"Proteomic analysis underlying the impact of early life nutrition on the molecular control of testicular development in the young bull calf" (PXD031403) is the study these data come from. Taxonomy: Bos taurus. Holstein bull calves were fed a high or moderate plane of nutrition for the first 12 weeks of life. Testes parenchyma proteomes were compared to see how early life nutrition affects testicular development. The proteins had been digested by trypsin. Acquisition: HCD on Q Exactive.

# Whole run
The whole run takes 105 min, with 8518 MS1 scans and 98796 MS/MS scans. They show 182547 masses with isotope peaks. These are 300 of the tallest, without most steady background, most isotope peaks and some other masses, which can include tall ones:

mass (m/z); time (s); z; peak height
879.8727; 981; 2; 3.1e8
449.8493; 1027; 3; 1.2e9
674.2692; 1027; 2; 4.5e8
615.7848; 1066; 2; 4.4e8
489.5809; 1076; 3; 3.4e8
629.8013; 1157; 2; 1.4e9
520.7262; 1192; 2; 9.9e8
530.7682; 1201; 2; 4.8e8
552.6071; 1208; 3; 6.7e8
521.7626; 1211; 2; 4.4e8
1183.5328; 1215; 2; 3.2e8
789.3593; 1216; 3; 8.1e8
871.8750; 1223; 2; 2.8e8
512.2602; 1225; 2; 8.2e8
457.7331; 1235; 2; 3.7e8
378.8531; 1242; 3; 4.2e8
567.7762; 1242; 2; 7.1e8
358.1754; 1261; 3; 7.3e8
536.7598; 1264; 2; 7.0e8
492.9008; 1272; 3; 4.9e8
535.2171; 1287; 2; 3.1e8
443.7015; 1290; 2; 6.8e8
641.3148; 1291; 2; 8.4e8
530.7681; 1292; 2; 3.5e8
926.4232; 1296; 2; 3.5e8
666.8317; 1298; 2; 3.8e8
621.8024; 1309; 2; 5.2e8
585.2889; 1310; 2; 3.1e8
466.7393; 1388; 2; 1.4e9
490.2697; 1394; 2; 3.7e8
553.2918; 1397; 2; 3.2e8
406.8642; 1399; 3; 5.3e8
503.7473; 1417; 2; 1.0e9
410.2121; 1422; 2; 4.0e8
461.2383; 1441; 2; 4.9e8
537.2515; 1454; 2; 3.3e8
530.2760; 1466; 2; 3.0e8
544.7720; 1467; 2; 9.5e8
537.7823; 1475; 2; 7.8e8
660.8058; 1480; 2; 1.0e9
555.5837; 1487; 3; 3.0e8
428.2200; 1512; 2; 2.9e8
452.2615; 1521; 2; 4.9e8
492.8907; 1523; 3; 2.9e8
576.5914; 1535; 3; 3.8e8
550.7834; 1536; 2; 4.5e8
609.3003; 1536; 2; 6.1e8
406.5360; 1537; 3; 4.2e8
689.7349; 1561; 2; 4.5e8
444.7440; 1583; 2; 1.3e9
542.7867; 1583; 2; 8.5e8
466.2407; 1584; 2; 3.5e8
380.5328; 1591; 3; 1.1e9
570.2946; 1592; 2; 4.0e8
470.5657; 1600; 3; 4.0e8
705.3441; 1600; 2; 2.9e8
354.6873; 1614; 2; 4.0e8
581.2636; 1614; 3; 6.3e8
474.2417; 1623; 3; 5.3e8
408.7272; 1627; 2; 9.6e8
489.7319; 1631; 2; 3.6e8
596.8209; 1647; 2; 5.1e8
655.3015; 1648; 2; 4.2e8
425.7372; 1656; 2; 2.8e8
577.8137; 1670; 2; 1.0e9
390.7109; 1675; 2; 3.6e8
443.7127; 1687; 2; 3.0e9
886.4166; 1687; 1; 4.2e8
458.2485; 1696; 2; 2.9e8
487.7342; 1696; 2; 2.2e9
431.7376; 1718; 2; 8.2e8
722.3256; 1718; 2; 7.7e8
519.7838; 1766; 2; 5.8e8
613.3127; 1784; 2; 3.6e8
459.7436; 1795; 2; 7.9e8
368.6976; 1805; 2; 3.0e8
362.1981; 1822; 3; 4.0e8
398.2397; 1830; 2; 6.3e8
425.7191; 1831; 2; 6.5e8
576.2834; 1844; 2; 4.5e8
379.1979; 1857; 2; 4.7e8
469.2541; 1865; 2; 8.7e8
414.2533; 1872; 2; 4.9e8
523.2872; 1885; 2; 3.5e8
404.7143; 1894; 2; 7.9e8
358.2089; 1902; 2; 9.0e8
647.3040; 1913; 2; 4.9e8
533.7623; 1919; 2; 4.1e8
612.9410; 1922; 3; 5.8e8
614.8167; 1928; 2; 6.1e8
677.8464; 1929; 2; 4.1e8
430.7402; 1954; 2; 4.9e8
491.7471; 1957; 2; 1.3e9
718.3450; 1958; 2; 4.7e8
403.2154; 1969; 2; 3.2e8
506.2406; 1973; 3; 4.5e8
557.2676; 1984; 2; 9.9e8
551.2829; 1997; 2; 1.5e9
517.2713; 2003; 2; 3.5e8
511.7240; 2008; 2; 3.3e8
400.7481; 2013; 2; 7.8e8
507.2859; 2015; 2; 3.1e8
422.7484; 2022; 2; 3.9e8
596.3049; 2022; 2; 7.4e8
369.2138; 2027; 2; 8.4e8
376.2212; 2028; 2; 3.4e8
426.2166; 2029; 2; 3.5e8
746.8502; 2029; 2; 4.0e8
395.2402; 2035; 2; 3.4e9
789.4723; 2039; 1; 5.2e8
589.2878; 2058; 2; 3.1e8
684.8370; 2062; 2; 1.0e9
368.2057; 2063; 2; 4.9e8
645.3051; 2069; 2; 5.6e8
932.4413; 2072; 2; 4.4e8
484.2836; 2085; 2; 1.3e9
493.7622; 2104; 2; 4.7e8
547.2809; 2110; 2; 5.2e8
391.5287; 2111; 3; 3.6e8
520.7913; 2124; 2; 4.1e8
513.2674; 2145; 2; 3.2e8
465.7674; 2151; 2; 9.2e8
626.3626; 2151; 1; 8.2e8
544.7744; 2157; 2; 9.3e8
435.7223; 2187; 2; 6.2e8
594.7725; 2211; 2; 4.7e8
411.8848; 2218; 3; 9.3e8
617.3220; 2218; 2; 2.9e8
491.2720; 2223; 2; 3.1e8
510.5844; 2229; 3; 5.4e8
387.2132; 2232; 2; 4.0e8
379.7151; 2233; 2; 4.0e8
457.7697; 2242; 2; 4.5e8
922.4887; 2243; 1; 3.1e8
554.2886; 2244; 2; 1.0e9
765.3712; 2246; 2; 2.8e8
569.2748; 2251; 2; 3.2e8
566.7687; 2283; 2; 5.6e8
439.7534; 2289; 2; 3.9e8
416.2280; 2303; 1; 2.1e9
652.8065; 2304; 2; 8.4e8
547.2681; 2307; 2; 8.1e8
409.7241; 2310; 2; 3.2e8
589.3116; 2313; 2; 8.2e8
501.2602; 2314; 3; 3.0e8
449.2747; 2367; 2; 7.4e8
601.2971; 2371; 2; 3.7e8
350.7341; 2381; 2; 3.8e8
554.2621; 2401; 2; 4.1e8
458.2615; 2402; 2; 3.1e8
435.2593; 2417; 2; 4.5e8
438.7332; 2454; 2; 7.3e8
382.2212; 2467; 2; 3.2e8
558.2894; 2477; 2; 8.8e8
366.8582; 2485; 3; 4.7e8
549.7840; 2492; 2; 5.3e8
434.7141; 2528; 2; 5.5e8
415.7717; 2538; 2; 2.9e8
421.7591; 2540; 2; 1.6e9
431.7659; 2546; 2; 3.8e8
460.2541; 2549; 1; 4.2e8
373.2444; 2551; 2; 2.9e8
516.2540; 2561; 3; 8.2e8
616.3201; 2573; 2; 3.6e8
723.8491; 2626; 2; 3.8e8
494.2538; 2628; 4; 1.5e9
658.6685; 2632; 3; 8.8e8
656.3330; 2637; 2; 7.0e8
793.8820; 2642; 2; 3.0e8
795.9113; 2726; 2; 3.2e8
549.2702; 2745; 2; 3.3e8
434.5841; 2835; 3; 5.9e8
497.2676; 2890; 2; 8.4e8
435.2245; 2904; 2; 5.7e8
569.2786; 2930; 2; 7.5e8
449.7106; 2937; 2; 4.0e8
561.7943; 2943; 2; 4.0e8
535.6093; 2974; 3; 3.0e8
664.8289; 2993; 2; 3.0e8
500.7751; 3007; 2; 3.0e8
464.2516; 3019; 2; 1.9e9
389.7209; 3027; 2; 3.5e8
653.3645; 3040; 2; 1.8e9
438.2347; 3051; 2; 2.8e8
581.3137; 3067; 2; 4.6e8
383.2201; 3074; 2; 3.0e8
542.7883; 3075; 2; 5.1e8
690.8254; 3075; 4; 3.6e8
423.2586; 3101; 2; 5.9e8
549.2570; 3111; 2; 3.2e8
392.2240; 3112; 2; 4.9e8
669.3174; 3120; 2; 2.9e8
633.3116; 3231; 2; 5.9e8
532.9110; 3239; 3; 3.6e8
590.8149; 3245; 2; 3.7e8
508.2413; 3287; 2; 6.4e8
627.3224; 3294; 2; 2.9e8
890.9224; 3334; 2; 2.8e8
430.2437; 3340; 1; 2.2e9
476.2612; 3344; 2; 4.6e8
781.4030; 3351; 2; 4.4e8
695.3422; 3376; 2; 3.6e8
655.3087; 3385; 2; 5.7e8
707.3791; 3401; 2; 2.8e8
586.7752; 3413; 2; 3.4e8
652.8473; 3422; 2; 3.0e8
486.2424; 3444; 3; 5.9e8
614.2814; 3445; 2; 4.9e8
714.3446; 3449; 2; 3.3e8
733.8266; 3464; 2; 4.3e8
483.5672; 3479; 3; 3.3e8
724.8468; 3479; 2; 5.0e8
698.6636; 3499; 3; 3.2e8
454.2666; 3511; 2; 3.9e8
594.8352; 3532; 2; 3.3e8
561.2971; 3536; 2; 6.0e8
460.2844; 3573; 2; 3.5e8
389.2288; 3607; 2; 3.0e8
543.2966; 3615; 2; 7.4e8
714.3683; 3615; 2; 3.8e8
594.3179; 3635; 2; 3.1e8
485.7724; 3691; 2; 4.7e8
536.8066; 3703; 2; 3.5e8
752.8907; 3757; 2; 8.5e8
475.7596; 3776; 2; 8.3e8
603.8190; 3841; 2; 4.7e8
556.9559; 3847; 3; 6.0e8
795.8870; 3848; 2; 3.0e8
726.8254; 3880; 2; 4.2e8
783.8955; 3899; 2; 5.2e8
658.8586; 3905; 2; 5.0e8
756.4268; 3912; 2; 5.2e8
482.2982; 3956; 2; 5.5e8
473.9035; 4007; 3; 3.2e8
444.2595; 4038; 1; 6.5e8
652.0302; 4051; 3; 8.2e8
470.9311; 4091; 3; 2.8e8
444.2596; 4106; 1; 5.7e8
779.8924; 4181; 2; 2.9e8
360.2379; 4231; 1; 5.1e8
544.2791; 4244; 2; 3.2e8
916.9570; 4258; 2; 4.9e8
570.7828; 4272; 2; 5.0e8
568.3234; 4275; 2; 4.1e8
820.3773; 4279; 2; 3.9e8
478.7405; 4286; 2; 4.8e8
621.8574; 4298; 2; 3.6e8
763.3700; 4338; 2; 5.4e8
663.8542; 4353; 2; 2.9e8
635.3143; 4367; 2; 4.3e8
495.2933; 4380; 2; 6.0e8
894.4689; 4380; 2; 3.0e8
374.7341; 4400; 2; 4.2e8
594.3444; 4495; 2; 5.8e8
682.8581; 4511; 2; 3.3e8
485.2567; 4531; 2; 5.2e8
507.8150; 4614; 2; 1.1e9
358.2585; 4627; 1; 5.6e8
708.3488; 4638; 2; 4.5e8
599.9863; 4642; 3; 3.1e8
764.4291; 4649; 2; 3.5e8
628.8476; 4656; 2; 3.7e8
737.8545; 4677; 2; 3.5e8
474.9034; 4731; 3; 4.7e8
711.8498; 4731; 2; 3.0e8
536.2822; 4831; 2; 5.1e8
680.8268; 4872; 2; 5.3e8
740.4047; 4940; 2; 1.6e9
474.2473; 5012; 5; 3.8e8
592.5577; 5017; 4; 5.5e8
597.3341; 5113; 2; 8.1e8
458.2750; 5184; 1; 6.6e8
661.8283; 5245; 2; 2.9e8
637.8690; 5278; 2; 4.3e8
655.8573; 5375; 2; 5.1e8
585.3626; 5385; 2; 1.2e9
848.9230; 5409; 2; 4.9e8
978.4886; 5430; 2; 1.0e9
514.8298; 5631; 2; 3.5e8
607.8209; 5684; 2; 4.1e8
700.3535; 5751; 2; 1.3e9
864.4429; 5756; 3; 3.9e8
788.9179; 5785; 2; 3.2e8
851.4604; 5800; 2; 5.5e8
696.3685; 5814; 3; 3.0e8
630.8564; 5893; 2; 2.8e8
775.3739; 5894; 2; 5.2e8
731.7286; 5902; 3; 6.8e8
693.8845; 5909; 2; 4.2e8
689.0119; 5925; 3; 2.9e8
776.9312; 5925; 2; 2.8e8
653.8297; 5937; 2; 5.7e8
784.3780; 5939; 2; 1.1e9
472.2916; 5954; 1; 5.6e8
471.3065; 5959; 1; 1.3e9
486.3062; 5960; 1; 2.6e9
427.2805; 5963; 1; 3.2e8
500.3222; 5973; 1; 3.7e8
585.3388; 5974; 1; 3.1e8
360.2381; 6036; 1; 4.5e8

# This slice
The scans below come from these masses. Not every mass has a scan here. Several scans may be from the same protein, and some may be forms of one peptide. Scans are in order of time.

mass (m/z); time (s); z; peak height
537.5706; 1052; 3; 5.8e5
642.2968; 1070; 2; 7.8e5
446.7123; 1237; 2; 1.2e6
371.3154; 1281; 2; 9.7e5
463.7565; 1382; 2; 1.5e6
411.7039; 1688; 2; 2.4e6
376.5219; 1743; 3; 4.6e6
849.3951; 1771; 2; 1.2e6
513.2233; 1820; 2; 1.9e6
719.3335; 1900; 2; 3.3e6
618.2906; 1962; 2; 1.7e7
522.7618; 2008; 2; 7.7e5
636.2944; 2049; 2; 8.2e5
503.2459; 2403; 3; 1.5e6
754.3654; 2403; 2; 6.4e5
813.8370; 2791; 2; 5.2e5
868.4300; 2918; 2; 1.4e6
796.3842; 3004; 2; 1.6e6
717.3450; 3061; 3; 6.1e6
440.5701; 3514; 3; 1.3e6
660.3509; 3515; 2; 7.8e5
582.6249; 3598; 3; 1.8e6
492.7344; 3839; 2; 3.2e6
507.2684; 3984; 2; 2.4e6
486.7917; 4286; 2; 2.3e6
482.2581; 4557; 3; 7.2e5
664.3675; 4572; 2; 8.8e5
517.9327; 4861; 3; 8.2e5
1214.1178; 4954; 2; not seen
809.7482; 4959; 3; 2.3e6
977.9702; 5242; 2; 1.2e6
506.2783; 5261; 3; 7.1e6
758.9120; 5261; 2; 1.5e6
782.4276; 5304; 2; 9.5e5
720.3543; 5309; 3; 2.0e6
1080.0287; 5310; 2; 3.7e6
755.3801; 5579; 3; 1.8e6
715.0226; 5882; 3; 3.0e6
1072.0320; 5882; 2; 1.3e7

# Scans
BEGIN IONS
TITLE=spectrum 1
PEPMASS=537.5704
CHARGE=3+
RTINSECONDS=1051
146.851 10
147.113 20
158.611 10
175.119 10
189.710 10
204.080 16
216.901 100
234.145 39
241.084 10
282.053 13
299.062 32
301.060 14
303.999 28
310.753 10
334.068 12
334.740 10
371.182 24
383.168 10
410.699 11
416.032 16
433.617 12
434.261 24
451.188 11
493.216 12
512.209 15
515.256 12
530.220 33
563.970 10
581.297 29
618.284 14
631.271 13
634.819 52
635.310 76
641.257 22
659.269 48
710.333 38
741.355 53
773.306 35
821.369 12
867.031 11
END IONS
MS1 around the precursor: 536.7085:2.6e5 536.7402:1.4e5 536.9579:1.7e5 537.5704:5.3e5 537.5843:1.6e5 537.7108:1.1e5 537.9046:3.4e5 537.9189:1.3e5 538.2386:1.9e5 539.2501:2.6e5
Fragment assignments: [(147.113, "y1"), (234.145, "y2"), (434.261, "y4"), (581.297, "y5"), (710.333, "y6"), (530.220, "b4"), (659.269, "b5"), (773.306, "b6"), (451.188, "b7++"), (821.369, "y7-NH3"), (410.699, "y7-H2O++"), (383.168, "b3-H2O"), (512.209, "b4-H2O"), (641.257, "b5-H2O"), (631.271, "a5")]
What it could be:
- ERDEENQEM[+15.9949]SLSK (prob. 99%)
From: Nibrin (NBN, F6PSE2)

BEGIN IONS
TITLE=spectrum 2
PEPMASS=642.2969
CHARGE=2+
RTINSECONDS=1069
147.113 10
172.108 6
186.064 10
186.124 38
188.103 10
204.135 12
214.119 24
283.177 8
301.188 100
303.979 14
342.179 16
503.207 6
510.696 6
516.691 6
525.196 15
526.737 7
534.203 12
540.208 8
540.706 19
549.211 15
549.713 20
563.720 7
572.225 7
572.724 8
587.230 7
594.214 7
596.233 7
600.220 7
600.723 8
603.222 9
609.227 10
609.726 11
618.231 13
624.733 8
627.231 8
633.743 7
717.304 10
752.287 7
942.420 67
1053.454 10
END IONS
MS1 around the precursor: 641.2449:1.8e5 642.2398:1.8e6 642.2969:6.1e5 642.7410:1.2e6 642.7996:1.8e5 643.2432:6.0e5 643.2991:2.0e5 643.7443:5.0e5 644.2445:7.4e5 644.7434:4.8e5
Fragment assignments: [(147.113, "y1"), (204.135, "y2"), (301.188, "y3"), (717.304, "y7"), (942.420, "y9"), (214.119, "b2"), (342.179, "b3"), (283.177, "y3-H2O"), (1053.454, "y10-NH3"), (526.737, "y10-H2O++"), (186.124, "a2")]
What it could be:
- NVQPQGDEDPGK (prob. 99%)
From: TBC1 domain family member 9B (TBC1D9B, A7MBG5)

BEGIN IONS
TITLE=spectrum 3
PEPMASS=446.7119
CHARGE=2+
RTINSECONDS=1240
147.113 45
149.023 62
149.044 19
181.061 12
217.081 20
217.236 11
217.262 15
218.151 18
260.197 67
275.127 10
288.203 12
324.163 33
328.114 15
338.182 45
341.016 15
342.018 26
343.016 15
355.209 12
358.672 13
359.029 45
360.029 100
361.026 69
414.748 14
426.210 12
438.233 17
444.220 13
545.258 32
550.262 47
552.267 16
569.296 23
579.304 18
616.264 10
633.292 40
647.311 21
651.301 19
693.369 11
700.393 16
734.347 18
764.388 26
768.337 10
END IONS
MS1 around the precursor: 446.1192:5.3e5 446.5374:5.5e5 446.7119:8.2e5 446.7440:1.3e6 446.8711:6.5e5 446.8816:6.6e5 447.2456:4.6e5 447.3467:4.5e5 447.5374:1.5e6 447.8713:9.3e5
Fragment assignments: [(338.182, "y2"), (550.262, "y4"), (647.311, "y5"), (324.163, "y5++"), (734.347, "y6"), (358.672, "y6-H2O++")]
What it could be:
- GTSPPDYR (prob. 99%)
From: TBC1 domain family member 9B (TBC1D9B, A7MBG5)

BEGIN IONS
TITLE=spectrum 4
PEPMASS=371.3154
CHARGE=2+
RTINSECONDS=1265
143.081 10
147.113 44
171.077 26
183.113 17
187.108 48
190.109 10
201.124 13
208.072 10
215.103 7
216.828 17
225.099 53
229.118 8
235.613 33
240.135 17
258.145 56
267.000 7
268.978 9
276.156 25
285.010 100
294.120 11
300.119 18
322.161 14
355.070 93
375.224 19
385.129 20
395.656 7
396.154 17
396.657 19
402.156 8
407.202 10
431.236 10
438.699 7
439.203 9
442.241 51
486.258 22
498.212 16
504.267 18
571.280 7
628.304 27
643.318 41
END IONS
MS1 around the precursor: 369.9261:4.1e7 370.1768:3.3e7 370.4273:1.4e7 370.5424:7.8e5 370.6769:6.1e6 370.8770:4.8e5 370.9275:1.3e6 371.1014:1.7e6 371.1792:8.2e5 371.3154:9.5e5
Fragment assignments: none made
What it could be: no reliable match

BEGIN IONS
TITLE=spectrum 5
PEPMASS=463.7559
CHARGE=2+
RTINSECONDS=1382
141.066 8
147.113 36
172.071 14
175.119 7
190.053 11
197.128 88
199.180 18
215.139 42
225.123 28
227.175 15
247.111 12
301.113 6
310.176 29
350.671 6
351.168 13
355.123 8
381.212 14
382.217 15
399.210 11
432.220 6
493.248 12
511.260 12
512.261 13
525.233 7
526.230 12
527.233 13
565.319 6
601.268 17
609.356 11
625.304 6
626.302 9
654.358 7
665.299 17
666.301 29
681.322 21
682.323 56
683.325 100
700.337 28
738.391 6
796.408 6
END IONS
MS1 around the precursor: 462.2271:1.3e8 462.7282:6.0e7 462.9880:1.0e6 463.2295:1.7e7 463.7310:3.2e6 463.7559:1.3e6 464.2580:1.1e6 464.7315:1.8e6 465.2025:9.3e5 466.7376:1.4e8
Fragment assignments: [(175.119, "y1"), (399.210, "y3"), (601.268, "y5"), (700.337, "y6"), (350.671, "y6++"), (227.175, "b2"), (682.323, "y6-H2O"), (199.180, "a2")]
What it could be:
- LLVSDHSR (prob. 98%)
From: Acyl-coenzyme A synthetase ACSM1, mitochondrial (ACSM1, Q9BEA2)

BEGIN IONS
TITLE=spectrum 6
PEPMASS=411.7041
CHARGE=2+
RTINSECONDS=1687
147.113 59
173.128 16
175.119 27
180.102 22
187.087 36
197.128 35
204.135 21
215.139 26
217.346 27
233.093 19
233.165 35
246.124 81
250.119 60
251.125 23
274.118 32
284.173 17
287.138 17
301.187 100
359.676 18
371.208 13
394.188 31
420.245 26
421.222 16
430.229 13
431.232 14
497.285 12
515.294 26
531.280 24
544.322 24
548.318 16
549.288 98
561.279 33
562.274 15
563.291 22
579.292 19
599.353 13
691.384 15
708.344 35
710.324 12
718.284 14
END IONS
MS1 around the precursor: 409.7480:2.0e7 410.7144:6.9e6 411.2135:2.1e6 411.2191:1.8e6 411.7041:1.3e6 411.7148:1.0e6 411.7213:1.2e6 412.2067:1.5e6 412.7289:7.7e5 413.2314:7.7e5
Fragment assignments: [(147.113, "y1"), (420.245, "y4"), (549.288, "y5"), (274.118, "b2"), (531.280, "y5-H2O"), (359.676, "y6-NH3++"), (246.124, "a2")]
What it could be:
- SWESSVK (prob. 90%)
From: Caprin family member 2 (CAPRIN2, A0A3Q1MWB6)

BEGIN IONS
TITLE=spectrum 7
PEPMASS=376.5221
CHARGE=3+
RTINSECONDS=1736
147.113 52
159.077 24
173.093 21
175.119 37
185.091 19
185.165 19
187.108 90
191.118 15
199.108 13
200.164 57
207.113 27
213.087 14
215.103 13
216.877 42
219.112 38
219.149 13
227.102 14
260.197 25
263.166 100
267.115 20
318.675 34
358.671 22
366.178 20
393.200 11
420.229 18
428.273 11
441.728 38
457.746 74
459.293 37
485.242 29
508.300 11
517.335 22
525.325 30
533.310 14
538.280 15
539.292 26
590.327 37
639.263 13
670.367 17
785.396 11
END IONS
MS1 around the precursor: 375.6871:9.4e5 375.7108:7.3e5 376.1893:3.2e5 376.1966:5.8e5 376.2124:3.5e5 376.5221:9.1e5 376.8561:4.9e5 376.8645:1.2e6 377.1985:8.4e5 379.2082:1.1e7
Fragment assignments: [(147.113, "y1"), (260.197, "y2"), (420.229, "y3"), (533.310, "y4"), (670.367, "y5"), (785.396, "y6"), (393.200, "y6++"), (441.728, "y7++"), (485.242, "y8++"), (159.077, "b2"), (366.178, "internal-DHI")]
What it could be:
- SASPDHIC[+57.0215]IK (prob. 99%)
From: Acyl-coenzyme A synthetase ACSM1, mitochondrial (ACSM1, Q9BEA2)

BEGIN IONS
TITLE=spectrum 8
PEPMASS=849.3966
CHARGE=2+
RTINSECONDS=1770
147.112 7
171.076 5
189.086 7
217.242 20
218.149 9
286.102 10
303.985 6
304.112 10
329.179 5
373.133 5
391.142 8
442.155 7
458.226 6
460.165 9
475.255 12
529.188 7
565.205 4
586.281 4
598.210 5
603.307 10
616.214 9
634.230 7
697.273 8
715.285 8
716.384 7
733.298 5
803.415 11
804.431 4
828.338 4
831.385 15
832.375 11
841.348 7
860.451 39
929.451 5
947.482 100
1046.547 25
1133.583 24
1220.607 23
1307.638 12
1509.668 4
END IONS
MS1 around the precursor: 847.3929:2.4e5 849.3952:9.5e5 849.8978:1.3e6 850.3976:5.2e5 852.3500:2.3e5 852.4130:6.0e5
Fragment assignments: [(147.112, "y1"), (218.149, "y2"), (475.255, "y4"), (603.307, "y5"), (716.384, "y6"), (803.415, "y7"), (860.451, "y8"), (947.482, "y9"), (1046.547, "y10"), (1133.583, "y11"), (1220.607, "y12"), (1307.638, "y13"), (189.086, "b2"), (304.112, "b3"), (391.142, "b4"), (565.205, "b6"), (329.179, "y3-H2O"), (458.226, "y4-NH3"), (586.281, "y5-NH3"), (929.451, "y9-H2O"), (171.076, "b2-H2O"), (286.102, "b3-H2O"), (373.133, "b4-H2O"), (460.165, "b5-H2O"), (634.230, "b7-H2O"), (733.298, "b8-H2O")]
What it could be:
- STDSSSSVSGSLQQEAK (prob. 99%)
From: Caspase activity and apoptosis inhibitor 1 (CAAP1, Q2T9W9)

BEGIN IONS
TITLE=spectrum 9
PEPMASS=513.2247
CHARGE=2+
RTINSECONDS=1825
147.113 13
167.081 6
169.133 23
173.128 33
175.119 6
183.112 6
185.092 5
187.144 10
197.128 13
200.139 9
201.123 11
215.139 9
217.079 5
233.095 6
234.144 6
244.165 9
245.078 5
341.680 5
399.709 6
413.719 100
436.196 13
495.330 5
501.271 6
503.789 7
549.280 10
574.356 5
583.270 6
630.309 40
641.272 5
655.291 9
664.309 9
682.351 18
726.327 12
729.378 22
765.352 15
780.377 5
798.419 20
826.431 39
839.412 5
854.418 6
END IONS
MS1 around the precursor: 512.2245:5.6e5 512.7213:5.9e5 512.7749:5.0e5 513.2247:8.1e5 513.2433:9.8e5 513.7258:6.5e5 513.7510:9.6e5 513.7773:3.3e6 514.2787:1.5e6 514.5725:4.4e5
Fragment assignments: [(175.119, "y1"), (436.196, "y3"), (549.280, "y4"), (664.309, "y5"), (765.352, "y6"), (233.095, "a2")]
What it could be:
- EMTDLTC[+57.0215]R (prob. 90%)
From: Acyl-coenzyme A synthetase ACSM1, mitochondrial (ACSM1, Q9BEA2)

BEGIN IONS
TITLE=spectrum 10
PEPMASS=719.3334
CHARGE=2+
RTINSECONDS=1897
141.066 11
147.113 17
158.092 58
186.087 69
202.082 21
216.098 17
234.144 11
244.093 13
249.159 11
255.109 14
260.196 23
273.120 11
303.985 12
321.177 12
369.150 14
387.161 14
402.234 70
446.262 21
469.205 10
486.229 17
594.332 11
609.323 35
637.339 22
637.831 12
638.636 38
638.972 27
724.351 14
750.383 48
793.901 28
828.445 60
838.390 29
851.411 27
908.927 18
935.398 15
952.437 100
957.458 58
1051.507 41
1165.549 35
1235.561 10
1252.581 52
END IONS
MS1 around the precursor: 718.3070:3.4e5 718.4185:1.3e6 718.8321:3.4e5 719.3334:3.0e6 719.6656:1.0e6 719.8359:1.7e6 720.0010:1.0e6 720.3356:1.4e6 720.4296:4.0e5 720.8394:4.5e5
Fragment assignments: [(147.113, "y1"), (260.196, "y2"), (446.262, "y4"), (609.323, "y5"), (724.351, "y6"), (838.390, "y7"), (952.437, "y8"), (1051.507, "y9"), (1165.549, "y10"), (1252.581, "y11"), (186.087, "b2"), (273.120, "b3"), (387.161, "b4"), (486.229, "b5"), (1235.561, "y11-NH3"), (255.109, "b3-H2O"), (369.150, "b4-H2O"), (469.205, "b5-NH3"), (158.092, "a2"), (202.082, "internal-SN")]
What it could be:
- NASNVNNDYGELK (prob. 99%)
From: Nibrin (NBN, F6PSE2)

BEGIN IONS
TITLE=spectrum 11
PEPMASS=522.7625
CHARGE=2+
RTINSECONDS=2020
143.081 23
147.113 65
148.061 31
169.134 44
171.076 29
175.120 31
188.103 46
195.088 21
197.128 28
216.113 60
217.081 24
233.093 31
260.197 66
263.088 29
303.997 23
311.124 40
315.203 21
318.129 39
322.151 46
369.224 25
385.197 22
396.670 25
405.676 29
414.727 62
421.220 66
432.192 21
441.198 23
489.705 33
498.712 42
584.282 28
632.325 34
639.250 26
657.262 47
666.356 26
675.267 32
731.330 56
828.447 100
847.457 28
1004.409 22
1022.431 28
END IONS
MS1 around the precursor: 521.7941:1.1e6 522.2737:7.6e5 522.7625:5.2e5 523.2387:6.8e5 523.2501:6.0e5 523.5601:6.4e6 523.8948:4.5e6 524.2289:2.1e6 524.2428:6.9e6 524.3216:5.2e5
Fragment assignments: [(147.113, "y1"), (632.325, "y6"), (828.447, "y8"), (414.727, "y8++"), (217.081, "b2"), (441.198, "internal-PVED")]
What it could be:
- N[+0.9840]TPVEDLGAK (prob. 40%)
From: TBC1 domain family member 9B (TBC1D9B, A7MBG5), if the peptide is right

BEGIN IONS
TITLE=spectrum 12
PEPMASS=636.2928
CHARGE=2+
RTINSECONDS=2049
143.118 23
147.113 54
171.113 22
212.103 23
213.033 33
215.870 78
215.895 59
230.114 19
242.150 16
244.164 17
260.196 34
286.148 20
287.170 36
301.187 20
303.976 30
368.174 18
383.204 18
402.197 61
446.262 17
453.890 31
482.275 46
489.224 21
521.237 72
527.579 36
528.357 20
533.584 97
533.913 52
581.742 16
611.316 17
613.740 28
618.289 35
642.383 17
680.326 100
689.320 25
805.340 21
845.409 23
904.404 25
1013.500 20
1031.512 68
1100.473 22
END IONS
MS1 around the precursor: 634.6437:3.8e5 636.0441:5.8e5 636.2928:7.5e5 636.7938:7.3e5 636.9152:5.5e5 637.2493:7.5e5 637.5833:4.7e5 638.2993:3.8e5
Fragment assignments: [(147.113, "y1"), (244.164, "y2"), (301.187, "y3"), (805.340, "y7"), (904.404, "y8"), (521.237, "y9++"), (368.174, "b3")]
What it could be:
- MVHVDEEMGPK (prob. 99%)
From: Activity-dependent neuroprotector homeobox protein (ADNP, E1BCZ9)

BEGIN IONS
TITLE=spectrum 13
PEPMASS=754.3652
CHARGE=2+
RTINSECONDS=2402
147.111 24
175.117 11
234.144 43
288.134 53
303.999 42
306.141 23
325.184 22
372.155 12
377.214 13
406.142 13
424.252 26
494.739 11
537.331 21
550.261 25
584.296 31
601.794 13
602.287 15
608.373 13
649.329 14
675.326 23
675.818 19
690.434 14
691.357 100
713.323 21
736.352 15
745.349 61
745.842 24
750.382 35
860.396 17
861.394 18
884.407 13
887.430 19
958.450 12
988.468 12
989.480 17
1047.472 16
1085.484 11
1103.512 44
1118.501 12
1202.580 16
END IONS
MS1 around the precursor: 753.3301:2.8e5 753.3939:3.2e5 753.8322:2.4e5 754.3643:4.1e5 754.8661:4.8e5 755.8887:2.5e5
Fragment assignments: [(147.111, "y1"), (234.144, "y2"), (550.261, "y5"), (649.329, "y6"), (750.382, "y7"), (887.430, "y8"), (988.468, "y9"), (494.739, "y9++"), (1103.512, "y10"), (1202.580, "y11"), (601.794, "y11++"), (675.326, "y12++"), (306.141, "b3"), (958.450, "b9"), (1118.501, "b10"), (1085.484, "y10-H2O"), (288.134, "b3-H2O"), (745.349, "parent-H2O++"), (745.842, "parent-NH3++")]
What it could be:
- ASFVDTHTVC[+57.0215]GVSK (prob. 99%)
From: Thioredoxin reductase 2, mitochondrial (TXNRD2, Q9N2I8)

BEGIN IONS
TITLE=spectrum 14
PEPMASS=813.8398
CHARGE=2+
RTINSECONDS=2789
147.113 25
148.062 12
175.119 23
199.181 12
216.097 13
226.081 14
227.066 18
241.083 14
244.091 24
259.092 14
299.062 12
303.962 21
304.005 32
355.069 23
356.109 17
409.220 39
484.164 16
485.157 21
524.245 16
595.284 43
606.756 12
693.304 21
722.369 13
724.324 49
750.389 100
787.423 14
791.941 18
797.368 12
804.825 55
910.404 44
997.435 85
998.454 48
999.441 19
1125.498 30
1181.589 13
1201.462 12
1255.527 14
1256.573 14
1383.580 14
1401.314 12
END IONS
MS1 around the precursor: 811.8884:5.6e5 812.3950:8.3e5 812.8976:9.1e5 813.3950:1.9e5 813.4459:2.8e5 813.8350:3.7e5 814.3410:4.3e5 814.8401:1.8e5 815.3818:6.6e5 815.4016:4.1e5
Fragment assignments: [(175.119, "y1"), (409.220, "y3"), (524.245, "y4"), (595.284, "y5"), (724.324, "y6"), (910.404, "y7"), (997.435, "y8"), (1125.498, "y9"), (1383.580, "y11"), (244.091, "b2"), (226.081, "b2-H2O"), (227.066, "b2-NH3"), (356.109, "b3-NH3"), (484.164, "b4-H2O"), (485.157, "b4-NH3"), (216.097, "a2"), (804.825, "parent-H2O++"), (241.083, "internal-EE-H2O"), (259.092, "internal-EE")]
What it could be:
- QDEEQSWEADYAR (prob. 99%)
From: Caprin family member 2 (CAPRIN2, A0A3Q1MWB6)

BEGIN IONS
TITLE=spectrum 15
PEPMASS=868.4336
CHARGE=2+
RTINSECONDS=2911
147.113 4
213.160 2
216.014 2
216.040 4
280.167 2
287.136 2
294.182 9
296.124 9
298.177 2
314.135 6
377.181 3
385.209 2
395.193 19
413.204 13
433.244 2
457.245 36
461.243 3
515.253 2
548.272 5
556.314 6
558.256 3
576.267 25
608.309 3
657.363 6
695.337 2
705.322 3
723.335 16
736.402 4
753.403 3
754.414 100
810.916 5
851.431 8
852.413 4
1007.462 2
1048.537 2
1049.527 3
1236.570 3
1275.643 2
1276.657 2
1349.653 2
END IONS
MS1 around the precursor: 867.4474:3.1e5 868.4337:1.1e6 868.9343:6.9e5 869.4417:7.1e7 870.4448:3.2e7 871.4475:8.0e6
Fragment assignments: [(1007.462, "y9"), (1236.570, "y11"), (1349.653, "y12"), (287.136, "b3")]
What it could be:
- TANVLTQTC[+57.0215]GLQTGDR picked at isotope +1 (prob. 65%)
From: Acyl-coenzyme A synthetase ACSM1, mitochondrial (ACSM1, Q9BEA2), if the peptide is right

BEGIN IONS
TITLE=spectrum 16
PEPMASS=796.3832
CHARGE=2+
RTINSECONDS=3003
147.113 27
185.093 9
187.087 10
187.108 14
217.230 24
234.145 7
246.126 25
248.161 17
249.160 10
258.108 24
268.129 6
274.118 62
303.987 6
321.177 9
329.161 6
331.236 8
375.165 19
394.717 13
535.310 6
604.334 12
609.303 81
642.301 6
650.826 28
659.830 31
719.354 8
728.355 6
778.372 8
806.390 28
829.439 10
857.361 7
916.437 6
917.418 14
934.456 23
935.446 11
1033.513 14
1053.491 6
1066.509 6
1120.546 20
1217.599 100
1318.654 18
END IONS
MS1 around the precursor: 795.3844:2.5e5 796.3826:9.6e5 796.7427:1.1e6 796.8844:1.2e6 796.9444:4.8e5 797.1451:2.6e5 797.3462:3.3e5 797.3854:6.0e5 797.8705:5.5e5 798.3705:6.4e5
Fragment assignments: [(147.113, "y1"), (248.161, "y2"), (604.334, "y5"), (719.354, "y6"), (806.390, "y7"), (934.456, "y8"), (1033.513, "y9"), (1120.546, "y10"), (1217.599, "y11"), (609.303, "y11++"), (1318.654, "y12"), (659.830, "y12++"), (274.118, "b2"), (375.165, "b3"), (916.437, "y8-H2O"), (917.418, "y8-NH3"), (650.826, "y12-H2O++"), (246.126, "a2"), (185.093, "internal-PS"), (187.108, "internal-SV")]
What it could be:
- SWTPSVQSDQDITK (prob. 99%)
From: Caprin family member 2 (CAPRIN2, A0A3Q1MWB6)

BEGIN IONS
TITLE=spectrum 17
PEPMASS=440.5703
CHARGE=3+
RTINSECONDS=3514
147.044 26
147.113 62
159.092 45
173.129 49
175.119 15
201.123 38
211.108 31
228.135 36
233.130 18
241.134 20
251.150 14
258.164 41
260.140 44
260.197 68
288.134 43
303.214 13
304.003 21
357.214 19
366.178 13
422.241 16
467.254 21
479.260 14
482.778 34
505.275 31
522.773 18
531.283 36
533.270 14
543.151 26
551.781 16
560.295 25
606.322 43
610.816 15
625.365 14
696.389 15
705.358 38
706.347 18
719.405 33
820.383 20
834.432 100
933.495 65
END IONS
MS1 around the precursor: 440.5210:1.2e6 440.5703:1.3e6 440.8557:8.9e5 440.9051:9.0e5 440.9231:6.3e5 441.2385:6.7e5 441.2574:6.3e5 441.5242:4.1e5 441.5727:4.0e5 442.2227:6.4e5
Fragment assignments: [(147.113, "y1"), (303.214, "y2"), (505.275, "y4"), (606.322, "y5"), (719.405, "y6"), (834.432, "y7"), (933.495, "y8"), (467.254, "y8++"), (560.295, "y9++"), (610.816, "y10++"), (201.123, "b2"), (551.781, "y9-NH3++"), (173.129, "a2"), (260.140, "internal-TW-CO"), (288.134, "internal-TW"), (159.092, "immonium W")]
What it could be:
- VTWVDLTSDRK (prob. 99%)
From: Thioredoxin reductase 2, mitochondrial (TXNRD2, Q9N2I8)

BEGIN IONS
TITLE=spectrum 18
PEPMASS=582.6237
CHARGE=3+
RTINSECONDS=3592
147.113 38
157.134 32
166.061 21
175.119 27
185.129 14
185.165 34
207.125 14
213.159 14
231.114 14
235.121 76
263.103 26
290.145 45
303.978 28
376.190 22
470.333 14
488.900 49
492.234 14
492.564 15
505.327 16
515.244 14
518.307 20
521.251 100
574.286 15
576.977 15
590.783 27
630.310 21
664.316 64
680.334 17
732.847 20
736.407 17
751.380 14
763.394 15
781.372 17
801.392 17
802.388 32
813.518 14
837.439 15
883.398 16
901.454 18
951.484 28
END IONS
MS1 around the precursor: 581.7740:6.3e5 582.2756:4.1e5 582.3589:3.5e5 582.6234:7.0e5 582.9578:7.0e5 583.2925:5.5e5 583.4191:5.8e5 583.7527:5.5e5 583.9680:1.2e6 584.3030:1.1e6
Fragment assignments: [(175.119, "y1"), (290.145, "y2"), (680.334, "y5"), (376.190, "y6++"), (590.783, "y11++"), (664.316, "y12++"), (732.847, "y13++"), (488.900, "y13+++"), (781.372, "y14++"), (521.251, "y14+++"), (185.129, "b2"), (157.134, "a2")]
What it could be:
- AIPHFTAAADAFKDDR (prob. 99%)
From: Protein disulfide-isomerase A5 (PDIA5, Q2KIL5)

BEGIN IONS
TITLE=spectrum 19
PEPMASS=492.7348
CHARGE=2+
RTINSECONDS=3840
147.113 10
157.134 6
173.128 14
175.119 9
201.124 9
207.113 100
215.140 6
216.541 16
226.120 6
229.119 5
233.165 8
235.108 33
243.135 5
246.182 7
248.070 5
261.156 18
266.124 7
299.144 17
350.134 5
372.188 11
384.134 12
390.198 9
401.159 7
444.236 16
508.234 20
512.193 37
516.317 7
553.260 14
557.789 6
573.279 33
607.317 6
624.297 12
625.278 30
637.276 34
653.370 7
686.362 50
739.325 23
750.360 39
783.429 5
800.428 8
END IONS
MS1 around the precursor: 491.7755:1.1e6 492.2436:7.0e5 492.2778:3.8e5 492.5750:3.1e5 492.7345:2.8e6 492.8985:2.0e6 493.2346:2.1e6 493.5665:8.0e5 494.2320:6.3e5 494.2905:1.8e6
Fragment assignments: [(175.119, "y1"), (508.234, "y3"), (637.276, "y4"), (750.360, "y5"), (235.108, "b2"), (444.236, "y3-CH4SO"), (573.279, "y4-CH4SO"), (686.362, "y5-CH4SO"), (207.113, "a2")]
What it could be:
- SFIEWM[+15.9949]R (prob. 99%)
From: Protein disulfide-isomerase A5 (PDIA5, Q2KIL5)

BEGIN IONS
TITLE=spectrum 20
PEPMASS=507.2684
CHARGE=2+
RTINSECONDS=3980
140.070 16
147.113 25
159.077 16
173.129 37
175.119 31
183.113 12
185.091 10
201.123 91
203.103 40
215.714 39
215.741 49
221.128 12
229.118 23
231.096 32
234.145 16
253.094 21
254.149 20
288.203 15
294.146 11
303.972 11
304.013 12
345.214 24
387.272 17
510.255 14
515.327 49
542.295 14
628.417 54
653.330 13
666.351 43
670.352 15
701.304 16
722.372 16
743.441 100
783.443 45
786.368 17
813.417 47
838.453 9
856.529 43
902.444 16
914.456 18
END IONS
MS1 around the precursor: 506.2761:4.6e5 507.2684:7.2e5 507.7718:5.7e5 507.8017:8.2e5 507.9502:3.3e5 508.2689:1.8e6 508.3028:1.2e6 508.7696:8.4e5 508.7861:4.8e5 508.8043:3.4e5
Fragment assignments: [(147.113, "y1"), (234.145, "y2"), (510.255, "y4"), (666.351, "y6"), (813.417, "y7"), (914.456, "y8"), (201.123, "b2"), (183.113, "b2-H2O"), (173.129, "a2")]
What it could be:
- VTFGVFESK (prob. 99%)
From: Nibrin (NBN, F6PSE2)
Looks chimeric with: GTLDLQVIR [z=2] - b2 159.077, y1 175.119, y2 288.203, y3 387.272, y4 515.327, y5 628.417, y6 743.441, y7 856.529

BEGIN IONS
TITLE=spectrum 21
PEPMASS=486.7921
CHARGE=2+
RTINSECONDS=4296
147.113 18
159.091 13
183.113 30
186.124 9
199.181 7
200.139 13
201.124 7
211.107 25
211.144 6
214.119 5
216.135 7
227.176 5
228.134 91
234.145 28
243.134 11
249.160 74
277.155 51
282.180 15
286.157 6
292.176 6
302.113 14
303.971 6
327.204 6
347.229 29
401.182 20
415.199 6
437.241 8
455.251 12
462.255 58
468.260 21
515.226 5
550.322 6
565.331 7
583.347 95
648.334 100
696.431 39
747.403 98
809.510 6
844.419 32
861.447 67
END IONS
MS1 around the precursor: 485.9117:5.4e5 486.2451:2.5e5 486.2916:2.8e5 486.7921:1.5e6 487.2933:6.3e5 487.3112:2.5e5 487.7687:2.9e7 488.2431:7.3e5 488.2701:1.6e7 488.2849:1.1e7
Fragment assignments: [(147.113, "y1"), (583.347, "y5"), (292.176, "y5++"), (696.431, "y6"), (809.510, "y7"), (277.155, "b2"), (565.331, "y5-H2O"), (249.160, "a2"), (437.241, "internal-PPLE")]
What it could be:
- YLLPPLEK (prob. 98%)
From: Caspase activity and apoptosis inhibitor 1 (CAAP1, Q2T9W9)
Looks chimeric with: LNVWDLSK [z=2] - b2 228.134, y2 234.145, b3 327.204, y3 347.229, y4 462.255, y5 648.334, y6 747.403, y7 861.447

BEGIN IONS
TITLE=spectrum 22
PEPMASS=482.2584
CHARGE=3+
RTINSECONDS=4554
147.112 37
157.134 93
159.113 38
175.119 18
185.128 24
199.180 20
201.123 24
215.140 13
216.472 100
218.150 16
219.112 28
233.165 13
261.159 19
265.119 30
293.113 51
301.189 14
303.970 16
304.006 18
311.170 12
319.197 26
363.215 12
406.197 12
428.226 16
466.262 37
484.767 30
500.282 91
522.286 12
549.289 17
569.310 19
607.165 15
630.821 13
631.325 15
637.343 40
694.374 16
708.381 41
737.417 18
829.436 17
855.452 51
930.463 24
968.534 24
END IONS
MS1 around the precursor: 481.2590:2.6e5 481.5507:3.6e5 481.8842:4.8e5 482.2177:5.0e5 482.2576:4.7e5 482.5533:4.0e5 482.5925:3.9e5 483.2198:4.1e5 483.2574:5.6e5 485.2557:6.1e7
Fragment assignments: [(175.119, "y1"), (500.282, "y4"), (637.343, "y5"), (708.381, "y6"), (855.452, "y7"), (428.226, "y7++"), (968.534, "y8"), (484.767, "y8++"), (549.289, "y9++"), (630.821, "y10++"), (185.128, "b2"), (157.134, "a2"), (219.112, "internal-FA"), (233.165, "internal-LF-CO"), (261.159, "internal-LF"), (265.119, "internal-YE-CO"), (293.113, "internal-YE"), (406.197, "internal-LYE"), (631.325, "y10++ M+1")]
What it could be:
- ALYELFAHPVER (prob. 99%)
From: Transmembrane protein 231 (TMEM231, A7MB75)

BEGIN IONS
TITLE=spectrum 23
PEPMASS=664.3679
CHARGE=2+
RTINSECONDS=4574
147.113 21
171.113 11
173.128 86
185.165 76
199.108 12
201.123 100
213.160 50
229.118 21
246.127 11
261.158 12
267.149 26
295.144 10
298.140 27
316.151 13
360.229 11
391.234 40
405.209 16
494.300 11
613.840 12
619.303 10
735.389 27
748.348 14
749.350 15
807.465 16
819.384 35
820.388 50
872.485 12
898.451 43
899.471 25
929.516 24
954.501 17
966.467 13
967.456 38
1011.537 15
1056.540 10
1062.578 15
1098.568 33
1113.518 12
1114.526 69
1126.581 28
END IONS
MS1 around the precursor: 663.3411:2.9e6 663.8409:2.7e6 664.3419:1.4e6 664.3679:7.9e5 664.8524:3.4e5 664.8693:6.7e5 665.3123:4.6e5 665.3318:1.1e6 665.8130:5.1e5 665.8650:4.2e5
Fragment assignments: [(147.113, "y1"), (391.234, "y3"), (872.485, "y8"), (929.516, "y9"), (613.840, "y12++"), (199.108, "b2"), (171.113, "a2")]
What it could be:
- TPSLGPEAAIPFK (prob. 90%)
From: Mitochondrial poly(A) polymerase (MTPAP, F1MSM5)
Looks chimeric with: LVFFAEDVGSNK [z=2] - b2 213.160, y2 261.158, b3 360.229, y4 405.209, y6 619.303, y7 748.348, y8 819.384, y10 1113.518

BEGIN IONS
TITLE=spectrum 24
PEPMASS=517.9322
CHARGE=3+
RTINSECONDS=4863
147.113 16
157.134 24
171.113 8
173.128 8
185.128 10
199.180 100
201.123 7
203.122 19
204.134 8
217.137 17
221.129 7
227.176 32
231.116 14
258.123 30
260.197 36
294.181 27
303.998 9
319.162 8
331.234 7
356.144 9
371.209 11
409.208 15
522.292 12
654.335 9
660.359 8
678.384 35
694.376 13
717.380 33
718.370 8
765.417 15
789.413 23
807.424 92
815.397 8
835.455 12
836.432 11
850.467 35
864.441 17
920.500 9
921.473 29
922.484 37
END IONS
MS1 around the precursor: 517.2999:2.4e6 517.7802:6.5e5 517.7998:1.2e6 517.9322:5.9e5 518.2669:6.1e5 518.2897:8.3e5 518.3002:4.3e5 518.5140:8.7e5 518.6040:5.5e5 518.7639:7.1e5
Fragment assignments: [(147.113, "y1"), (836.432, "y7"), (654.335, "y12++"), (217.137, "a2")]
What it could be:
- MLSAEALAEEFGRK (prob. 60%)
From: 5'-nucleotidase domain-containing protein 1 (NT5DC1, Q2TBU5), if the peptide is right
Looks chimeric with: LGFGDLIDGK [z=2] - b2 171.113, y2 204.134, y3 319.162, y6 660.359, y7 717.380, y8 864.441, y9 921.473

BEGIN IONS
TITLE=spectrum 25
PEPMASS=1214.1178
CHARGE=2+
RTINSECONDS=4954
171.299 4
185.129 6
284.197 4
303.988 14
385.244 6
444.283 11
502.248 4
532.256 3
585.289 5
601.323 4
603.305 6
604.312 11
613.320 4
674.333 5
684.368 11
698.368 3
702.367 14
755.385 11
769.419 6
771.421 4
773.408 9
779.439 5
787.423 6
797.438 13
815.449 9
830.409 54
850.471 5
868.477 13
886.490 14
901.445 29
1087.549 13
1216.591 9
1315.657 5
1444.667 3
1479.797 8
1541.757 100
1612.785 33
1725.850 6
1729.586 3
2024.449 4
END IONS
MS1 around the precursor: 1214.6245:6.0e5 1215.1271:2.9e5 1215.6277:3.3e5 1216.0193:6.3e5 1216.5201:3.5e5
Fragment assignments: [(444.283, "y4"), (604.312, "y5"), (830.409, "y7"), (901.445, "y8"), (1087.549, "y10"), (1216.591, "y11"), (1315.657, "y12"), (1541.757, "y14"), (1612.785, "y15"), (185.129, "b2"), (284.197, "b3"), (385.244, "b4"), (601.323, "b6"), (702.367, "b7"), (815.449, "b8"), (886.490, "b9"), (797.438, "b8-H2O"), (868.477, "b9-H2O")]
What it could be:
- AIVTTDTLAPEVESVAPEC[+57.0215]PSLK (prob. 99%)
From: Acyl-coenzyme A synthetase ACSM1, mitochondrial (ACSM1, Q9BEA2)

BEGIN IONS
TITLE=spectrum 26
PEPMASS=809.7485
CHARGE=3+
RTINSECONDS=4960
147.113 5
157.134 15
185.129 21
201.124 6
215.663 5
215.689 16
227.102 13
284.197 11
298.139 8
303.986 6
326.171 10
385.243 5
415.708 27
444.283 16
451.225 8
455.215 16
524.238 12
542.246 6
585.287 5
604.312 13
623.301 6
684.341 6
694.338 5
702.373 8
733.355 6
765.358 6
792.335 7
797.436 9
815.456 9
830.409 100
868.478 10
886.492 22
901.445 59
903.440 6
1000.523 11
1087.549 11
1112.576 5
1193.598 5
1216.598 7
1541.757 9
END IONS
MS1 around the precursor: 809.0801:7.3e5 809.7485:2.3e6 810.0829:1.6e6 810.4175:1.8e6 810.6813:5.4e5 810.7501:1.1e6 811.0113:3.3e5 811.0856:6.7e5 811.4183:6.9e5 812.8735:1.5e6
The same neutral mass as scan 25, at another charge and at about the same time. Recurring here: scan 25's b9, y4, y5, y7, y8, y10, y11 and y14.
Fragment assignments: [(147.113, "y1"), (444.283, "y4"), (604.312, "y5"), (733.355, "y6"), (830.409, "y7"), (415.708, "y7++"), (901.445, "y8"), (451.225, "y8++"), (1000.523, "y9"), (1087.549, "y10"), (1216.598, "y11"), (1541.757, "y14"), (185.129, "b2"), (284.197, "b3"), (385.243, "b4"), (702.373, "b7"), (815.456, "b8"), (886.492, "b9"), (1112.576, "b11"), (797.436, "b8-H2O"), (868.478, "b9-H2O"), (157.134, "a2"), (201.124, "internal-VT"), (227.102, "internal-PE"), (298.139, "internal-APE"), (326.171, "internal-PEV"), (455.215, "internal-PEVE"), (542.246, "internal-PEVES")]
What it could be:
- AIVTTDTLAPEVESVAPEC[+57.0215]PSLK (prob. 99%)
From: Acyl-coenzyme A synthetase ACSM1, mitochondrial (ACSM1, Q9BEA2)

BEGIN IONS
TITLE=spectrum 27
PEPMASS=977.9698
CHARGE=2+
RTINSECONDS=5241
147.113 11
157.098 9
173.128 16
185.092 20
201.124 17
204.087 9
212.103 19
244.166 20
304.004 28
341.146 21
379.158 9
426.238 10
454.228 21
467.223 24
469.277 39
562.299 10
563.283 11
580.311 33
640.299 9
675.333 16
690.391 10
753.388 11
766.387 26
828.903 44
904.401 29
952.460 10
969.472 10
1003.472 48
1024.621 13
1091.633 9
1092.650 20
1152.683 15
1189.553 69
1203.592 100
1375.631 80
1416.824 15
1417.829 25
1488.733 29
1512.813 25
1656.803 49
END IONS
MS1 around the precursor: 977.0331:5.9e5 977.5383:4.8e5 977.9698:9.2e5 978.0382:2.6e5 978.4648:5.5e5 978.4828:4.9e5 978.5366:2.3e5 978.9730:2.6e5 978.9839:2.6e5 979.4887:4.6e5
Fragment assignments: [(147.113, "y1"), (675.333, "y6"), (904.401, "y8"), (1003.472, "y9"), (1189.553, "y10"), (1375.631, "y11"), (1656.803, "y14"), (828.903, "y14++"), (185.092, "b2"), (467.223, "b5"), (580.311, "b6"), (766.387, "b7"), (952.460, "b8"), (379.158, "b4-NH3"), (562.299, "b6-H2O"), (563.283, "b6-NH3"), (157.098, "a2"), (212.103, "internal-PN")]
What it could be:
- SPNPALWWVNDQGDEVK (prob. 99%)
From: Acyl-coenzyme A synthetase ACSM1, mitochondrial (ACSM1, Q9BEA2)

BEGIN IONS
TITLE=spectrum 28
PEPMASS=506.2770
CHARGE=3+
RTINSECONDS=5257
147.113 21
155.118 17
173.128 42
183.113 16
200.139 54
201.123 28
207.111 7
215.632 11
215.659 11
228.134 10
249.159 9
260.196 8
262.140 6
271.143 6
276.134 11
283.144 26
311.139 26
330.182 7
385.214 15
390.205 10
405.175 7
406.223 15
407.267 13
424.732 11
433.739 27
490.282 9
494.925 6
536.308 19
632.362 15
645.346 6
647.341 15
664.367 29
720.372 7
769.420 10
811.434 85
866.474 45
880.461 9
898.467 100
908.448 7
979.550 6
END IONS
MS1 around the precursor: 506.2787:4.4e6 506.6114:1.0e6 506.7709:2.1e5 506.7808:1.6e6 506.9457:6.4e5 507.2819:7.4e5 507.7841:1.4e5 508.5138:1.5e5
Fragment assignments: [(147.113, "y1"), (262.140, "y2"), (632.362, "y6"), (769.420, "y7"), (385.214, "y7++"), (866.474, "y8"), (433.739, "y8++"), (979.550, "y9"), (490.282, "y9++"), (645.346, "y11++"), (228.134, "b2"), (424.732, "y8-H2O++"), (200.139, "a2")]
What it could be:
- NLFYLPHGLSIDK (prob. 99%)
From: Peptidyl-glycine alpha-amidating monooxygenase (PAM, P10731)

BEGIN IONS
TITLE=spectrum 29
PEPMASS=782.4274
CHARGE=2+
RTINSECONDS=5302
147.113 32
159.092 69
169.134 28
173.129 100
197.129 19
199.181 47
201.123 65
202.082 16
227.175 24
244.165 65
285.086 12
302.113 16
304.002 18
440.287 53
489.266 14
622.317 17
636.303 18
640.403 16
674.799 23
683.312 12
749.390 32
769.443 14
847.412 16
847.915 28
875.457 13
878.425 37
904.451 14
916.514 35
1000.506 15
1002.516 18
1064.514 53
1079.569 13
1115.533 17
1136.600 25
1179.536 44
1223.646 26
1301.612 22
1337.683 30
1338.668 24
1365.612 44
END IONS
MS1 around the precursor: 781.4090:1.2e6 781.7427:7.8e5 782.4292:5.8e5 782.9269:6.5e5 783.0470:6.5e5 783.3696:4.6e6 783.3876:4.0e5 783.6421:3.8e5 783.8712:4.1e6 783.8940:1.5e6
Fragment assignments: [(147.113, "y1"), (244.165, "y2"), (440.287, "y4"), (640.403, "y6"), (769.443, "y7"), (916.514, "y8"), (1079.569, "y9"), (1136.600, "y10"), (1337.683, "y12"), (227.175, "b2"), (199.181, "a2")]
What it could be:
- LLNSGYFESIPVPK (prob. 99%)
From: Caprin family member 2 (CAPRIN2, A0A3Q1MWB6)

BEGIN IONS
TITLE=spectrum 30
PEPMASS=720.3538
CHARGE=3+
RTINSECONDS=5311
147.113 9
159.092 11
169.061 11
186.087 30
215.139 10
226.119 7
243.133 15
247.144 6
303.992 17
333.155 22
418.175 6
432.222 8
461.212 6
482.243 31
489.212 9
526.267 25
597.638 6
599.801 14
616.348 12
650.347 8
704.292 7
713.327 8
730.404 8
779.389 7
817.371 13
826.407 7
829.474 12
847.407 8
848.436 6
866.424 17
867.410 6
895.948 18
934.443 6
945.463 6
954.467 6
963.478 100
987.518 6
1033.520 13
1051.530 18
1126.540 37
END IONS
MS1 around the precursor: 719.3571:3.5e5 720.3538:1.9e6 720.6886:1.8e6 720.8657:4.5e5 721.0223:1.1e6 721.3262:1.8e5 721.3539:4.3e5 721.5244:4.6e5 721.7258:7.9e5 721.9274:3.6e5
Fragment assignments: [(147.113, "y1"), (650.347, "y5"), (779.389, "y6"), (866.424, "y7"), (963.478, "y8"), (482.243, "y8++"), (1126.540, "y9"), (186.087, "b2"), (333.155, "b3"), (432.222, "b4"), (616.348, "b6"), (934.443, "b9"), (1033.520, "b10"), (945.463, "y8-H2O"), (169.061, "b2-NH3"), (247.144, "internal-FV"), (418.175, "internal-GM[+15.9949]NV"), (704.292, "internal-PSEFEN")]
What it could be:
- GQFVLAGM[+15.9949]NVYPSEFENIK (prob. 99%)
From: Protein disulfide-isomerase A5 (PDIA5, Q2KIL5)

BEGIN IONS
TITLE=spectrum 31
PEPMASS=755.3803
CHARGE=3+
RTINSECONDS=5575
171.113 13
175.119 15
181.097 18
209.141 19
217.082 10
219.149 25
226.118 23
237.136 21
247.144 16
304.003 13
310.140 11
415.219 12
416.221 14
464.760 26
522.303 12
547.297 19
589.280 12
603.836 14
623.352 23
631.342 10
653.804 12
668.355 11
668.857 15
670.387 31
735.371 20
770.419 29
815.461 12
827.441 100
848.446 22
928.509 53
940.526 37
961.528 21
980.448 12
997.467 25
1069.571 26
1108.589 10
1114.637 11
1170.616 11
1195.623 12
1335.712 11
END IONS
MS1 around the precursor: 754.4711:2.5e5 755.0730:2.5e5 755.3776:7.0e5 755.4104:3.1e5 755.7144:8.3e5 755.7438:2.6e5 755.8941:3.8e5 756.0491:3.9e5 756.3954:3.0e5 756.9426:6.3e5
Fragment assignments: [(175.119, "y1"), (522.303, "y4"), (623.352, "y5"), (770.419, "y6"), (827.441, "y7"), (940.526, "y8"), (1069.571, "y9"), (1170.616, "y10"), (247.144, "b2"), (997.467, "b8"), (589.280, "b10-H2O++"), (653.804, "b11-H2O++"), (219.149, "a2"), (171.113, "internal-LG"), (217.082, "internal-DT")]
What it could be:
- FVEKYDTNPTELGFTSFIR (prob. 99%)
From: Protein disulfide-isomerase A5 (PDIA5, Q2KIL5)

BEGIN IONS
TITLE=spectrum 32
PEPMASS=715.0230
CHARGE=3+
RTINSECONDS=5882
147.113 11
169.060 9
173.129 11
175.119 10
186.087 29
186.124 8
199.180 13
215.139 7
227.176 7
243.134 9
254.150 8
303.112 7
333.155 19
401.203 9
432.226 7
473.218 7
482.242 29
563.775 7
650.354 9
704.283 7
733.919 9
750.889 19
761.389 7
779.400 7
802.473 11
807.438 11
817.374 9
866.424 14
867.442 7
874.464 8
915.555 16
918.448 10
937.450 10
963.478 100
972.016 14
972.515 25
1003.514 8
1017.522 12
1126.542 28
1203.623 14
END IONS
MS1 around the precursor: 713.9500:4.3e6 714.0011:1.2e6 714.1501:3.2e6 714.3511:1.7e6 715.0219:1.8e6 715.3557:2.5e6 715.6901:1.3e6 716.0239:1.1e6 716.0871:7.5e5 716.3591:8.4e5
Compared with scan 30, this peptide measures about 15.99 Da lighter. Recurring here: scan 30's b4, y1, y5, y6, y7, y8, y8++ and y9. Moved by the same mass: that scan's b9 to 918.448, b10 to 1017.522.
Fragment assignments: [(147.113, "y1"), (650.354, "y5"), (779.400, "y6"), (866.424, "y7"), (963.478, "y8"), (482.242, "y8++"), (1126.542, "y9"), (563.775, "y9++"), (186.087, "b2"), (333.155, "b3"), (432.226, "b4"), (918.448, "b9"), (1017.522, "b10"), (761.389, "y6-H2O"), (169.060, "b2-NH3"), (303.112, "internal-GMN")]
What it could be:
- GQFVLAGMNVYPSEFENIK (prob. 99%)
From: Protein disulfide-isomerase A5 (PDIA5, Q2KIL5)

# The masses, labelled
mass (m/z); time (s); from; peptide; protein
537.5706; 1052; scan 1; ERDEENQEM[+15.9949]SLSK; NBN
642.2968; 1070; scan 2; NVQPQGDEDPGK; TBC1D9B
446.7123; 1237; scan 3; GTSPPDYR; TBC1D9B
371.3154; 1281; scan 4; unassigned; -
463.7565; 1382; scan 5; LLVSDHSR; ACSM1
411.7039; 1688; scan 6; SWESSVK; CAPRIN2
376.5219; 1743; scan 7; SASPDHIC[+57.0215]IK; ACSM1
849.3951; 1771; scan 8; STDSSSSVSGSLQQEAK; CAAP1
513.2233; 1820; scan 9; EMTDLTC[+57.0215]R; ACSM1
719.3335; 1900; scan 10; NASNVNNDYGELK; NBN
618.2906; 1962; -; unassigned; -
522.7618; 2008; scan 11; N[+0.9840]TPVEDLGAK (only a guess); TBC1D9B, if the peptide is right
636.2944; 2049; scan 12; MVHVDEEMGPK; ADNP
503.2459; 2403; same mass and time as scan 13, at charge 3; ASFVDTHTVC[+57.0215]GVSK; TXNRD2
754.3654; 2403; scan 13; ASFVDTHTVC[+57.0215]GVSK; TXNRD2
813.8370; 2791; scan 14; QDEEQSWEADYAR; CAPRIN2
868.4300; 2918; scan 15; TANVLTQTC[+57.0215]GLQTGDR picked at isotope +1 (uncertain); ACSM1, if the peptide is right
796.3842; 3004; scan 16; SWTPSVQSDQDITK; CAPRIN2
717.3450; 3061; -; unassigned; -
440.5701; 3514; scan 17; VTWVDLTSDRK; TXNRD2
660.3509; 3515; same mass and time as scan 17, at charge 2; VTWVDLTSDRK; TXNRD2
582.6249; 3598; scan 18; AIPHFTAAADAFKDDR; PDIA5
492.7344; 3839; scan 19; SFIEWM[+15.9949]R; PDIA5
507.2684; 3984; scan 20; VTFGVFESK; NBN
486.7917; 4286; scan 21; YLLPPLEK; CAAP1
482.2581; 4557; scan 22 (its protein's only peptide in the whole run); ALYELFAHPVER; TMEM231 (rests on one peptide)
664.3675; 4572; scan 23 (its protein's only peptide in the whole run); TPSLGPEAAIPFK; MTPAP (rests on one peptide)
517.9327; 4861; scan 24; MLSAEALAEEFGRK (uncertain); NT5DC1, if the peptide is right
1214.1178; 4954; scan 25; AIVTTDTLAPEVESVAPEC[+57.0215]PSLK; ACSM1
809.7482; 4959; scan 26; AIVTTDTLAPEVESVAPEC[+57.0215]PSLK; ACSM1
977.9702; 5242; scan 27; SPNPALWWVNDQGDEVK; ACSM1
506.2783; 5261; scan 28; NLFYLPHGLSIDK; PAM
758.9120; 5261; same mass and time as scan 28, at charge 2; NLFYLPHGLSIDK; PAM
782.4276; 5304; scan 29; LLNSGYFESIPVPK; CAPRIN2
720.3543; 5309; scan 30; GQFVLAGM[+15.9949]NVYPSEFENIK; PDIA5
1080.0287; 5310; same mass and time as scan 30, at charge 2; GQFVLAGM[+15.9949]NVYPSEFENIK; PDIA5
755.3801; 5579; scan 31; FVEKYDTNPTELGFTSFIR; PDIA5
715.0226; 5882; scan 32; GQFVLAGMNVYPSEFENIK; PDIA5
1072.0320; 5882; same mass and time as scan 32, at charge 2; GQFVLAGMNVYPSEFENIK; PDIA5

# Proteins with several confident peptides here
- Scans 1, 10 and 20: 3 peptides of Nibrin (NBN, F6PSE2). These scans cover residues 151-159, 523-535 and 720-732 of its 803 residues.
- Scans 2 and 3: 2 peptides of TBC1 domain family member 9B (TBC1D9B, A7MBG5). These scans cover residues 125-136 and 995-1002 of its 1255 residues. Scan 11 may belong here too.
- Scans 5, 7, 9, 25, 26 and 27: 5 peptides of Acyl-coenzyme A synthetase ACSM1, mitochondrial (ACSM1, Q9BEA2). These scans cover residues 69-85, 90-97, 161-183, 186-193 and 205-214 of its 577 residues. Scan 15 may belong here too.
- Scans 6, 14, 16 and 29: 4 peptides of Caprin family member 2 (CAPRIN2, A0A3Q1MWB6). These scans cover residues 252-265, 328-340, 366-372 and 458-471 of its 1029 residues.
- Scans 8 and 21: 2 peptides of Caspase activity and apoptosis inhibitor 1 (CAAP1, Q2T9W9). These scans cover residues 89-113 of its 362 residues.
- Scans 13 and 17: 2 peptides of Thioredoxin reductase 2, mitochondrial (TXNRD2, Q9N2I8). These scans cover residues 146-159 and 281-291 of its 511 residues.
- Scans 18, 19, 30, 31 and 32: 4 peptides of Protein disulfide-isomerase A5 (PDIA5, Q2KIL5). These scans cover residues 203-221, 376-382, 434-449 and 486-504 of its 521 residues.